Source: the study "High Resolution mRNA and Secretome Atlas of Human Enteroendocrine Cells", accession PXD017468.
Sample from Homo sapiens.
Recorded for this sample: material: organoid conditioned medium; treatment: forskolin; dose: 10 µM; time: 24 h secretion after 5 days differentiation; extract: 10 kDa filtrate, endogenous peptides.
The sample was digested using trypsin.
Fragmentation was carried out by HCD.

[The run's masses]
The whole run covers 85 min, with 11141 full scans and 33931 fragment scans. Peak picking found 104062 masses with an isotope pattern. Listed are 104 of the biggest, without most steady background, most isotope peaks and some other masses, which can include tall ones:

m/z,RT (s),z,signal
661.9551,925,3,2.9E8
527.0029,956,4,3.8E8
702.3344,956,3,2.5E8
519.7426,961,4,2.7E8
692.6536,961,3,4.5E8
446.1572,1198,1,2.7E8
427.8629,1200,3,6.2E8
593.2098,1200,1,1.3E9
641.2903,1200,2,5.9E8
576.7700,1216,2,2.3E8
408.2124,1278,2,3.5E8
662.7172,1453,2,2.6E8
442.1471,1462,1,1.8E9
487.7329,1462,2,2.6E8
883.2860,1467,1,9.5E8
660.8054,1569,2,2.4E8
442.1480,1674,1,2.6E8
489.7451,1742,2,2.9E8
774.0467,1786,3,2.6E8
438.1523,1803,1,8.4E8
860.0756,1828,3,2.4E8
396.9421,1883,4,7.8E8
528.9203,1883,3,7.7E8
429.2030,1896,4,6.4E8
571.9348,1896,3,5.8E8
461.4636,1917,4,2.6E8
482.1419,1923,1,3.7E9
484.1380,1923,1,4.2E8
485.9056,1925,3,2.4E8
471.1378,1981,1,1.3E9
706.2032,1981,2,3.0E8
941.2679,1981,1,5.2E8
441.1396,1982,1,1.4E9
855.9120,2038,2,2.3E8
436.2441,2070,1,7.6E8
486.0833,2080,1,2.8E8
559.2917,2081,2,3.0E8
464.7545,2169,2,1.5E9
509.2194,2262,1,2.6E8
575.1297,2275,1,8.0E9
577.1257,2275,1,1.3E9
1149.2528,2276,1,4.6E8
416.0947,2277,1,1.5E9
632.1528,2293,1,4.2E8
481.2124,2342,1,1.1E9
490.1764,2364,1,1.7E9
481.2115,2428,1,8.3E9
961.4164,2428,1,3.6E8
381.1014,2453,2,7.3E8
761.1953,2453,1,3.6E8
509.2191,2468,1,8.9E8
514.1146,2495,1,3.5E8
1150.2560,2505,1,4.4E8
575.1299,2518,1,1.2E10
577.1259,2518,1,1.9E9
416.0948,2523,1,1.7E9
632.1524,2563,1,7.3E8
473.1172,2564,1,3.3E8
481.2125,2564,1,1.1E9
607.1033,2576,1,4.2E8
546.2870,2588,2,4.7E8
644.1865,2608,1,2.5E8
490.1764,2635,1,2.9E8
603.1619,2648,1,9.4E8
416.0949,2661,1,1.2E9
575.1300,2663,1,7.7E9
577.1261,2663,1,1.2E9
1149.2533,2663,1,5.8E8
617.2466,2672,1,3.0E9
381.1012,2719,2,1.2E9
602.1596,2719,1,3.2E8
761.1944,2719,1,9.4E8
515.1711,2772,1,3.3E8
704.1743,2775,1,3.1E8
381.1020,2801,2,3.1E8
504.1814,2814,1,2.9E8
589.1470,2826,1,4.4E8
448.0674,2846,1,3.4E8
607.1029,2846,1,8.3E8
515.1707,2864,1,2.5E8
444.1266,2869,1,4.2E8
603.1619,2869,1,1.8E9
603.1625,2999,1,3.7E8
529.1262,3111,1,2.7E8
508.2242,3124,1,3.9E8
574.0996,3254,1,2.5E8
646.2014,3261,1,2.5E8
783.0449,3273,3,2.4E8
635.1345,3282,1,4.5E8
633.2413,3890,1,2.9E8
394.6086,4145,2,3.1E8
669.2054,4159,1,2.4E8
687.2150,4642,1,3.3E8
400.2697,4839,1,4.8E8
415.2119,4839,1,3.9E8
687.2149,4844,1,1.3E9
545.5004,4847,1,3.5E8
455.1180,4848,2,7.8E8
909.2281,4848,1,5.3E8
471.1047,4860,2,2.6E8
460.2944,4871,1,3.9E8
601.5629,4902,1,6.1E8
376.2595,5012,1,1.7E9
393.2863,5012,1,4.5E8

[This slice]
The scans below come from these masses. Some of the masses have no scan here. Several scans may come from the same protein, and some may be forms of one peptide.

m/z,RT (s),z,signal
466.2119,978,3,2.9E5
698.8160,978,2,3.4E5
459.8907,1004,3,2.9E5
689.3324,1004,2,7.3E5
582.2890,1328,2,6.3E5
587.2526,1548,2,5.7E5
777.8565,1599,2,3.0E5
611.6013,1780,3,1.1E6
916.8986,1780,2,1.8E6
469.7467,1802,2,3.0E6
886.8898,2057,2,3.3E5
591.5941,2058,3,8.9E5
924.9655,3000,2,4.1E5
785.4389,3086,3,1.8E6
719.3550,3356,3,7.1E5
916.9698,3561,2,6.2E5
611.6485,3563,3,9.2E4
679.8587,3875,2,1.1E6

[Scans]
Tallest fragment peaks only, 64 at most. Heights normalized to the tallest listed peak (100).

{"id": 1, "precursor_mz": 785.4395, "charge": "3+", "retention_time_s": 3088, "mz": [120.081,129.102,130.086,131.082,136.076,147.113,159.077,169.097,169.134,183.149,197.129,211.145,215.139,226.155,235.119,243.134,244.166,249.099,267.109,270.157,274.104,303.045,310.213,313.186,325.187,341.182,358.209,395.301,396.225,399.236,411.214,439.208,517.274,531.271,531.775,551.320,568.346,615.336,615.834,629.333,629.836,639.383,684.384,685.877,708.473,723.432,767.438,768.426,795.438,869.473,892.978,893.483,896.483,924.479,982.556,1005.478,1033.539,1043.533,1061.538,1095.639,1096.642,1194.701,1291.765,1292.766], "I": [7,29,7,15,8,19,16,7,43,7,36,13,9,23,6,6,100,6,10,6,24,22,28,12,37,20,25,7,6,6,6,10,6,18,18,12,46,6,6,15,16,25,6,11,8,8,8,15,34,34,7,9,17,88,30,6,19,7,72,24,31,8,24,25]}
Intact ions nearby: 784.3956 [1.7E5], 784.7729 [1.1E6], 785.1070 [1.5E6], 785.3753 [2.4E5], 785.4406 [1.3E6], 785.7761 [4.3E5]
Candidates, best first:
1. ELRVAPEEHPTLLTEAPLNPK, highly likely
From: Actin, alpha skeletal muscle (ACTA1, P68133) (or a close relative)
Annotated peaks: 244.166 = y2, 924.479 = b8, 1061.538 = b9, 568.346 = y5, 325.187 = b6-NH3 2+, 869.473 = y8, 795.438 = b7, 1096.642 = y10 13C, 982.556 = y9, 129.102 = y1-H2O, 358.209 = y3, 639.383 = y6, 1095.639 = y10, 226.155 = y2-H2O, 341.182 = y3-NH3, 147.113 = y1, 1033.539 = a9, 531.775 = b9 2+ 13C, 531.271 = b9 2+, 896.483 = a8, 768.426 = y7, 211.145 = internal PL, 267.109 = internal EH, 215.139 = a2, 767.438 = a7, 1043.533 = b9-H2O, 169.097 = internal AP, 130.086 = y1-NH3, 183.149 = internal PL-CO, 249.099 = internal EH-H2O, 396.225 = internal APLN, 243.134 = b2, 399.236 = b3, 235.119 = internal HP

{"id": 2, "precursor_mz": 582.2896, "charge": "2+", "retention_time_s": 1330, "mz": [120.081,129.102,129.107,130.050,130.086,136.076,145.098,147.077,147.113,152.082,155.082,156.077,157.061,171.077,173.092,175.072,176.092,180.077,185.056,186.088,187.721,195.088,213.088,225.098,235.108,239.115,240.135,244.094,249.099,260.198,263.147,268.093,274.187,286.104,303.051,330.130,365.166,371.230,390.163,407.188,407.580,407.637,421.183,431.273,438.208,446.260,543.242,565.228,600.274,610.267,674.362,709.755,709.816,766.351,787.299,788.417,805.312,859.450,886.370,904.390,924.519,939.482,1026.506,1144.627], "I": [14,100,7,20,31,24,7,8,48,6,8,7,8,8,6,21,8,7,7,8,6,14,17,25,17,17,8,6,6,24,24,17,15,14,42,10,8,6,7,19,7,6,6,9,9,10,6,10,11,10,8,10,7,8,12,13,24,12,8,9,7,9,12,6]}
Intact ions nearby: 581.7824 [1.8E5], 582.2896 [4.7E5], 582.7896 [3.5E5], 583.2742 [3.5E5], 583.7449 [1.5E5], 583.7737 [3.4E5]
Candidates, best first:
1. HSGYSDSAVLK, almost certain
From: Matrin-3 (MATR3, P43243)
Annotated peaks: 129.102 = y1-H2O, 147.113 = y1, 130.086 = y1-NH3, 225.098 = b2, 136.076 = Imm-Y, 260.198 = y2, 805.312 = b8, 787.299 = b8-H2O, 1026.506 = y10, 904.390 = b9, 939.482 = y9, 886.370 = b9-H2O, 371.230 = internal SAVL

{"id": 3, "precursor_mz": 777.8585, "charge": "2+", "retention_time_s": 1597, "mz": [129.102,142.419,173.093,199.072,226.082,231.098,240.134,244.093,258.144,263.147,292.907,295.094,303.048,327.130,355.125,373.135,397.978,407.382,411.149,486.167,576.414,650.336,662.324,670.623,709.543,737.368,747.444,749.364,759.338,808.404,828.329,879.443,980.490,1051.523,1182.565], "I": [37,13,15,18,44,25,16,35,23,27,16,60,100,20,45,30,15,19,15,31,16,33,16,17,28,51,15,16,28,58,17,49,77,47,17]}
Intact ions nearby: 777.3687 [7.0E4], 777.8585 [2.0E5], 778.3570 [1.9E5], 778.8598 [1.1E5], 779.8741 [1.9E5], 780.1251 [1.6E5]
Candidates, best first:
1. ENEMATAASSSSLEK, almost certain
From: Actin, alpha skeletal muscle (ACTA1, P68133) (or a close relative)
Annotated peaks: 980.490 = y10, 808.404 = y8, 737.368 = y7, 879.443 = y9, 1051.523 = y11, 355.125 = b3-H2O, 226.082 = b2-H2O, 129.102 = y1-H2O, 244.093 = b2, 650.336 = y6, 486.167 = b4-H2O, 373.135 = b3, 258.144 = y2-H2O, 1182.565 = y12, 173.093 = internal AT

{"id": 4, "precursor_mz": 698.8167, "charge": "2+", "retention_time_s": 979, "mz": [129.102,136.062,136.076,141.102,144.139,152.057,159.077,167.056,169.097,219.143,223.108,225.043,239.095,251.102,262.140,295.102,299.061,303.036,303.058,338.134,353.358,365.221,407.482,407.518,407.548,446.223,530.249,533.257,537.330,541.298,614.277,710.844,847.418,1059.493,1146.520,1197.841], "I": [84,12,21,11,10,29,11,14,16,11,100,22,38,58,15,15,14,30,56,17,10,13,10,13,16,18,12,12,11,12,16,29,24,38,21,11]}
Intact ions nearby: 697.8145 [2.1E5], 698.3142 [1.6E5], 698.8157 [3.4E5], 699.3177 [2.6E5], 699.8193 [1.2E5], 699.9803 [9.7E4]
Candidates, best first:
1. SYSPDGKESPSDK, almost certain
From: Matrin-3 (MATR3, P43243)
Annotated peaks: 223.108 = a2, 129.102 = y1-H2O, 251.102 = b2, 1059.493 = y10, 847.418 = y8, 136.076 = Imm-Y, 1146.520 = y11, 446.223 = y4, 338.134 = b3, 614.277 = internal PDGKES, 262.140 = y2, 533.257 = y5, 530.249 = y10 2+

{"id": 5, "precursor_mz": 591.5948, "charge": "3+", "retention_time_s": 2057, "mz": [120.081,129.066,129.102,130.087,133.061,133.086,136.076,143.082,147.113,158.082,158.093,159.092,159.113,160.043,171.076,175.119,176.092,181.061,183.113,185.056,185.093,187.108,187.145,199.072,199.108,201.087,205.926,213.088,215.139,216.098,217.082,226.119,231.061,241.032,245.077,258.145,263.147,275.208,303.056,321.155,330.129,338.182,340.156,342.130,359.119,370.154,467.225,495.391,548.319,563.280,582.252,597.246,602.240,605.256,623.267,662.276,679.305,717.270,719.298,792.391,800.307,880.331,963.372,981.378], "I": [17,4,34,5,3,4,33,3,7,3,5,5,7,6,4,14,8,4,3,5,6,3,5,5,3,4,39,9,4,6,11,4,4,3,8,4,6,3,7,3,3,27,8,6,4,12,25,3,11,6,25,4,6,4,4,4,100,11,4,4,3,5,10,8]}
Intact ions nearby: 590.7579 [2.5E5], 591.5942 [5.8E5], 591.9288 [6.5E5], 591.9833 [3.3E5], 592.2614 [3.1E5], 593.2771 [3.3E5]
Candidates, best first:
1. DENKDDYTIPDEYR, almost certain
From: Matrin-3 (MATR3, P43243)
Annotated peaks: 679.305 = y5, 136.076 = Imm-Y, 338.182 = y2, 467.225 = y3, 582.252 = y4, 175.119 = y1, 717.270 = b6, 217.082 = a2, 963.372 = b8-H2O, 213.088 = internal PD, 340.156 = y5 2+, 245.077 = b2, 981.378 = b8, 602.240 = b5, 185.093 = internal PD-CO, 342.130 = internal PDE, 158.093 = y1-NH3, 187.145 = internal TI-CO, 880.331 = b7, 662.276 = y5-NH3, 215.139 = internal TI, 231.061 = internal DD, 359.119 = b3, 792.391 = y6, 321.155 = y2-NH3

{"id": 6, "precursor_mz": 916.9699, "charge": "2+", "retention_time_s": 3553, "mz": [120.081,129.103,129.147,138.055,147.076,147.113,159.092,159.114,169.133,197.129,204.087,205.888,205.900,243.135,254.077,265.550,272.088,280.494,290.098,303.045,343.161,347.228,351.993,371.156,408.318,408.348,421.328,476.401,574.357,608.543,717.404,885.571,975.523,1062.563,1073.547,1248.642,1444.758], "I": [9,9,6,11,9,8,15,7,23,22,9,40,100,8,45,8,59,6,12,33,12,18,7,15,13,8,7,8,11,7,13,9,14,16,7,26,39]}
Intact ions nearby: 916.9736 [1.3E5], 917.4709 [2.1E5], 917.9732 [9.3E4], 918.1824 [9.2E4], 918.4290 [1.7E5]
Candidates, best first:
1. DSSVPVWSGMNVAGVSLK, highly likely
From: L-lactate dehydrogenase A chain (LDHA, P00338)
Annotated peaks: 272.088 = b3-H2O, 1444.758 = y14, 1248.642 = y12, 347.228 = y3, 1062.563 = y11, 371.156 = b4-H2O, 159.092 = Imm-W, 975.523 = y10, 290.098 = b3, 574.357 = y6, 129.103 = y1-H2O, 147.113 = y1

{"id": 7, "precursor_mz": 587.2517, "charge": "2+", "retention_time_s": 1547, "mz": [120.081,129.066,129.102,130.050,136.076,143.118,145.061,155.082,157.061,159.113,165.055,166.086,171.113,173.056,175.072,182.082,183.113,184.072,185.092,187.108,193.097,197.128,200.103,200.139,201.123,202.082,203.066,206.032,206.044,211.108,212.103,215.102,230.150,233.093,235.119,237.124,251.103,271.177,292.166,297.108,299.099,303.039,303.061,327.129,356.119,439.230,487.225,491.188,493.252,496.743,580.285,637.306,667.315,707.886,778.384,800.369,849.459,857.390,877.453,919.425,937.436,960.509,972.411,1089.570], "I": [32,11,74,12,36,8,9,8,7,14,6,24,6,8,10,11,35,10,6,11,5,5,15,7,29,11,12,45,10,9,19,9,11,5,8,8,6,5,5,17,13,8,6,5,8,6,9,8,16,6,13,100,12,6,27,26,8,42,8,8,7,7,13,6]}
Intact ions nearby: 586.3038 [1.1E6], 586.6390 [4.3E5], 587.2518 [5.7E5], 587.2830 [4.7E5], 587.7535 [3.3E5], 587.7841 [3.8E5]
Candidates, best first:
1. GGSDGYGSGRGFG, almost certain
From: Heterogeneous nuclear ribonucleoproteins A2/B1 (HNRNPA2B1, P22626)
Annotated peaks: 637.306 = y7, 857.390 = y9, 136.076 = Imm-Y, 120.081 = Imm-F, 800.369 = y8, 493.252 = y5, 299.099 = b4-H2O, 972.411 = y10, 580.285 = y6, 202.082 = b3, 184.072 = b3-H2O, 356.119 = b5-H2O

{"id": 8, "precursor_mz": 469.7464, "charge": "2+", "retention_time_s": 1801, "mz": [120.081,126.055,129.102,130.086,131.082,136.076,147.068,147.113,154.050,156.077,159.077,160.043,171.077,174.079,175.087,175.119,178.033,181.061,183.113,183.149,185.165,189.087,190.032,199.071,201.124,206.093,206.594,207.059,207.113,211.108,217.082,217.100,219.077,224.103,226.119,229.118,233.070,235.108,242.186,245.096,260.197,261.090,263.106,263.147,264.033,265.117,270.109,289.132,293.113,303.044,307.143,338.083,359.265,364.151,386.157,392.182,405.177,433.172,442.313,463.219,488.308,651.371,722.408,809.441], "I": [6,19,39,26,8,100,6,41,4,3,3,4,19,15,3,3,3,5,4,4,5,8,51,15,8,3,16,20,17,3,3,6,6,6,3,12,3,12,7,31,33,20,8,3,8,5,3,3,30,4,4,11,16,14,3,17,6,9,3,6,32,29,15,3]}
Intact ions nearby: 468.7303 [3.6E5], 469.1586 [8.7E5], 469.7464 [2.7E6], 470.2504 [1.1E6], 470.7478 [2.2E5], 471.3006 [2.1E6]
Candidates, best first:
1. ESAYEVIK, almost certain
From: L-lactate dehydrogenase A chain (LDHA, P00338) (or a close relative)
Annotated peaks: 136.076 = Imm-Y, 147.113 = y1, 129.102 = y1-H2O, 260.197 = y2, 488.308 = y4, 651.371 = y5, 130.086 = y1-NH3, 392.182 = internal YEV, 359.265 = y3, 722.408 = y6, 199.071 = b2-H2O, 364.151 = internal AYE, 433.172 = b4-H2O, 189.087 = a2, 242.186 = y2-H2O, 463.219 = internal AYEV, 217.082 = b2, 809.441 = y7, 270.109 = b3-H2O

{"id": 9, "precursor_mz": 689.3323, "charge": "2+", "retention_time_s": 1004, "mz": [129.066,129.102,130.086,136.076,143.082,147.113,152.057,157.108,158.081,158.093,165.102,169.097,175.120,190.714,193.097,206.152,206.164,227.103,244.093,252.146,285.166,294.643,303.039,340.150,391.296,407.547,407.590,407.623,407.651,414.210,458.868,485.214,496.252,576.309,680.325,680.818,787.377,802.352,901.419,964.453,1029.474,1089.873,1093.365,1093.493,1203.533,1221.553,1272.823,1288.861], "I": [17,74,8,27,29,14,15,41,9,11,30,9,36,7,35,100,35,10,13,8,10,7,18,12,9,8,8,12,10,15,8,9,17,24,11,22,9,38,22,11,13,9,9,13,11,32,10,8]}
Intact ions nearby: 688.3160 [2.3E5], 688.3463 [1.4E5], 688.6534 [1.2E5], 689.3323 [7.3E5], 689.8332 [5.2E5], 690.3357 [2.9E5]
Candidates, best first:
1. RQEMQEVQSSR, almost certain
From: Heterogeneous nuclear ribonucleoproteins A2/B1 (HNRNPA2B1, P22626)
Annotated peaks: 157.108 = y1-H2O, 802.352 = b6, 175.120 = y1, 1221.553 = y10, 576.309 = y5, 680.818 = precursor-NH3 2+, 901.419 = b7, 414.210 = b3, 1093.493 = y9, 1029.474 = b8, 680.325 = precursor-H2O 2+, 964.453 = y8, 1203.533 = b10, 158.093 = y1-NH3, 285.166 = b2

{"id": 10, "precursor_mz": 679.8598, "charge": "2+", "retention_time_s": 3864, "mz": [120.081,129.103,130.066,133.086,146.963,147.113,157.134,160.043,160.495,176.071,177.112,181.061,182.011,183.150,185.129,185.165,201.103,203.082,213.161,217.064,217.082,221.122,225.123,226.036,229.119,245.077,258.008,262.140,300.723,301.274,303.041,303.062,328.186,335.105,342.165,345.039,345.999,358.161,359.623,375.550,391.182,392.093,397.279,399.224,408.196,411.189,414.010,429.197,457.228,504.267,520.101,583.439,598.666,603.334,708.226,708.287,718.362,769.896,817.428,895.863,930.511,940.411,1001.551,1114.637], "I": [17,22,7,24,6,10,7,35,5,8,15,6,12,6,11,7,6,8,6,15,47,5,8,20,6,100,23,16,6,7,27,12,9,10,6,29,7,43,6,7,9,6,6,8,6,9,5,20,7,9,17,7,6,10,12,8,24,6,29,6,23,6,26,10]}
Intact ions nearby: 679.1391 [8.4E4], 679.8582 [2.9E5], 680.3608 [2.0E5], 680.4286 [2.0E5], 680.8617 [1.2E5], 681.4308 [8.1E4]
Candidates, best first:
1. DELALVDVLEDK, about even
2. DELALVDVIEDK, about even
From: L-lactate dehydrogenase A chain (LDHA, P00338) (or a close relative)
Annotated peaks (first sequence): 245.077 = b2, 217.082 = a2, 358.161 = b3, 817.428 = y7, 1001.551 = y9, 718.362 = y6, 930.511 = y8, 129.103 = y1-H2O, 429.197 = b4, 262.140 = y2, 185.129 = internal LA, 147.113 = y1, 603.334 = y5, 1114.637 = y10, 504.267 = y4, 411.189 = b4-H2O, 328.186 = internal LVD, 391.182 = y3, 399.224 = internal ALVD, 457.228 = internal DVLE, 157.134 = internal LA-CO, 185.165 = internal LV-CO, 213.161 = internal LV, 397.279 = internal LALV

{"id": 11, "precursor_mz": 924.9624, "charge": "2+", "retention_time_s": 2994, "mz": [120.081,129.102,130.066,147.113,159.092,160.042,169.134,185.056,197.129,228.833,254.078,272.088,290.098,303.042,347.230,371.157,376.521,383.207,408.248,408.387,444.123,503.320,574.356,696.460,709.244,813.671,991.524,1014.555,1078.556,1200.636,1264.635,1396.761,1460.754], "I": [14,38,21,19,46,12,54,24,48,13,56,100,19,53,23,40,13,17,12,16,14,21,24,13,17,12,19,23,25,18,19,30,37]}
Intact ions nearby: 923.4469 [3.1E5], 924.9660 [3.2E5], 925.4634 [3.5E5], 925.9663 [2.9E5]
Compared with scan 6, this peptide measures about 15.98 Da heavier. The peaks in common include that scan's b3, y1, y3 and y6. Moved by the same mass: that scan's y10 to 991.524, y11 to 1078.556, y12 to 1264.635, y14 to 1460.754.
Candidates, best first:
1. DSSVPVWSGM[Oxidation]NVAGVSLK, almost certain
From: L-lactate dehydrogenase A chain (LDHA, P00338)
Annotated peaks: 272.088 = b3-H2O, 169.134 = internal VP-CO, 197.129 = internal VP, 159.092 = Imm-W, 371.157 = b4-H2O, 129.102 = y1-H2O, 1460.754 = y14, 1396.761 = y14-CH4SO, 1078.556 = y11, 574.356 = y6, 185.056 = b2-H2O, 1014.555 = y11-CH4SO, 347.230 = y3, 503.320 = y5, 991.524 = y10, 147.113 = y1, 290.098 = b3, 1264.635 = y12, 1200.636 = y12-CH4SO, 383.207 = internal PVW

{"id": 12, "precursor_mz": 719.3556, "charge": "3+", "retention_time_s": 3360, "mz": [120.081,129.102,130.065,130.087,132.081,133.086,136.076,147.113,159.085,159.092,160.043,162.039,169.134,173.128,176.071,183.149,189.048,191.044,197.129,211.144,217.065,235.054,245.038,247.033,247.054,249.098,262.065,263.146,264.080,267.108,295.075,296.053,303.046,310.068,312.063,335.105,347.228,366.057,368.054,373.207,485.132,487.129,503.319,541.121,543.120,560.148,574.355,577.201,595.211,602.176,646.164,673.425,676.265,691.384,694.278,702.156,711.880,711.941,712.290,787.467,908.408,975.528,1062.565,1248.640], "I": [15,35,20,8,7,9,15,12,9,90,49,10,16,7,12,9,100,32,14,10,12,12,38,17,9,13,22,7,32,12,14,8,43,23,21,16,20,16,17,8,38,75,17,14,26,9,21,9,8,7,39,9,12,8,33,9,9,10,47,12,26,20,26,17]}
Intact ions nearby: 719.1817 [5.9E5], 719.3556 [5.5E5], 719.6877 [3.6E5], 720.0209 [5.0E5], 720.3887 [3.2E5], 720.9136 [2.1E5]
Relative to scan 6, the neutral mass is about 323.12 Da heavier. Shared peaks include scan 6's y1, y3, y6, y10, y11 and y12.
Candidates, best first:
1. EHGDSSVPVWSGMNVAGVSLK, almost certain
From: L-lactate dehydrogenase A chain (LDHA, P00338)
Annotated peaks: 159.092 = Imm-W, 712.290 = b7, 129.102 = y1-H2O, 694.278 = b7-H2O, 1062.565 = y11, 908.408 = b9, 574.355 = y6, 975.528 = y10, 347.228 = y3, 503.319 = y5, 1248.640 = y12, 249.098 = b2-H2O, 267.108 = b2, 787.467 = y8, 147.113 = y1, 673.425 = y7, 595.211 = b6-H2O, 130.087 = y1-NH3

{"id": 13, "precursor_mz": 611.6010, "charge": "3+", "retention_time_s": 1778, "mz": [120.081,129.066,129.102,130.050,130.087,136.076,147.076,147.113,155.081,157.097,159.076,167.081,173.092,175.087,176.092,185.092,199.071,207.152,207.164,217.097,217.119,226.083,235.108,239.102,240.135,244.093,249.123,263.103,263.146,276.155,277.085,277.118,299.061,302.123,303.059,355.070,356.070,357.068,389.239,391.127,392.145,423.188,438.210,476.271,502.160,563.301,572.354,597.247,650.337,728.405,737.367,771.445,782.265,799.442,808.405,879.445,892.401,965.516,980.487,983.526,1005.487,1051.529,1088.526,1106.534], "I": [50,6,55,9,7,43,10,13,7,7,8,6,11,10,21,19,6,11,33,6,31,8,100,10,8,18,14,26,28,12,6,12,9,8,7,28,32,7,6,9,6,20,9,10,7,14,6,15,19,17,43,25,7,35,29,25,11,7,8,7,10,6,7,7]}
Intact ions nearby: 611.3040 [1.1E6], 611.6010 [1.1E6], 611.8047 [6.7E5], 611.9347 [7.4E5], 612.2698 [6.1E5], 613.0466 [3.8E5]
Against scan 3, this peptide measures about 278.08 Da heavier. The peaks in common include scan 3's y6, y7, y8, y9, y10 and y11.
Candidates, best first:
1. DFENEM[Oxidation]ATAASSSSLEK, almost certain
From: Actin, alpha skeletal muscle (ACTA1, P68133) (or a close relative)
Annotated peaks: 235.108 = a2, 129.102 = y1-H2O, 120.081 = Imm-F, 737.367 = y7, 808.405 = y8, 263.103 = b2, 879.445 = y9, 650.337 = y6, 563.301 = y5, 147.113 = y1, 276.155 = y2, 476.271 = y4, 391.127 = internal NEM[Oxidation], 980.487 = y10, 782.265 = b6, 130.087 = y1-NH3, 389.239 = y3, 1051.529 = y11, 392.145 = b3

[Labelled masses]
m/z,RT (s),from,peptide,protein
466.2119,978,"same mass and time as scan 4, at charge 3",SYSPDGKESPSDK,MATR3
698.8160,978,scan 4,SYSPDGKESPSDK,MATR3
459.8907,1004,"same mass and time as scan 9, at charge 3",RQEMQEVQSSR,HNRNPA2B1
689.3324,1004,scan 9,RQEMQEVQSSR,HNRNPA2B1
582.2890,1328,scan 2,HSGYSDSAVLK,MATR3
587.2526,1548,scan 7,GGSDGYGSGRGFG,HNRNPA2B1
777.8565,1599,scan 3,ENEMATAASSSSLEK,ACTA1 (or a close relative)
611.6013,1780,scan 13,DFENEM[Oxidation]ATAASSSSLEK,ACTA1 (or a close relative)
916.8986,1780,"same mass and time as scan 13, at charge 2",DFENEM[Oxidation]ATAASSSSLEK,ACTA1 (or a close relative)
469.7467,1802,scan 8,ESAYEVIK,LDHA (or a close relative)
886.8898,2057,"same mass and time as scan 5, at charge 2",DENKDDYTIPDEYR,MATR3
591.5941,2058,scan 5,DENKDDYTIPDEYR,MATR3
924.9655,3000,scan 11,DSSVPVWSGM[Oxidation]NVAGVSLK,LDHA
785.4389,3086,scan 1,ELRVAPEEHPTLLTEAPLNPK,ACTA1 (or a close relative)
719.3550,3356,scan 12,EHGDSSVPVWSGMNVAGVSLK,LDHA
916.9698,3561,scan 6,DSSVPVWSGMNVAGVSLK,LDHA
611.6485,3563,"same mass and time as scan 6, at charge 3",DSSVPVWSGMNVAGVSLK,LDHA
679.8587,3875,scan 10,DELALVDVLEDK (I or L uncertain),LDHA (or a close relative)

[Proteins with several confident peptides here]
- Scans 1, 3 and 13: 3 peptides of Actin, alpha skeletal muscle (ACTA1, P68133). These scans cover residues 95-115 and 224-240 of its 377 residues. Each could also come from a close relative.
- Scans 2, 4 and 5: 3 peptides of Matrin-3 (MATR3, P43243). These scans cover residues 505-515, 596-608 and 767-780 of its 847 residues.
- Scans 6, 8, 10, 11 and 12: 4 peptides of L-lactate dehydrogenase A chain (LDHA, P00338). These scans cover residues 46-57, 192-212 and 236-243 of its 332 residues. 2 of the peptides could also come from a close relative.
- Scans 7 and 9: 2 peptides of Heterogeneous nuclear ribonucleoproteins A2/B1 (HNRNPA2B1, P22626). These scans cover residues 190-200 and 229-241 of its 353 residues.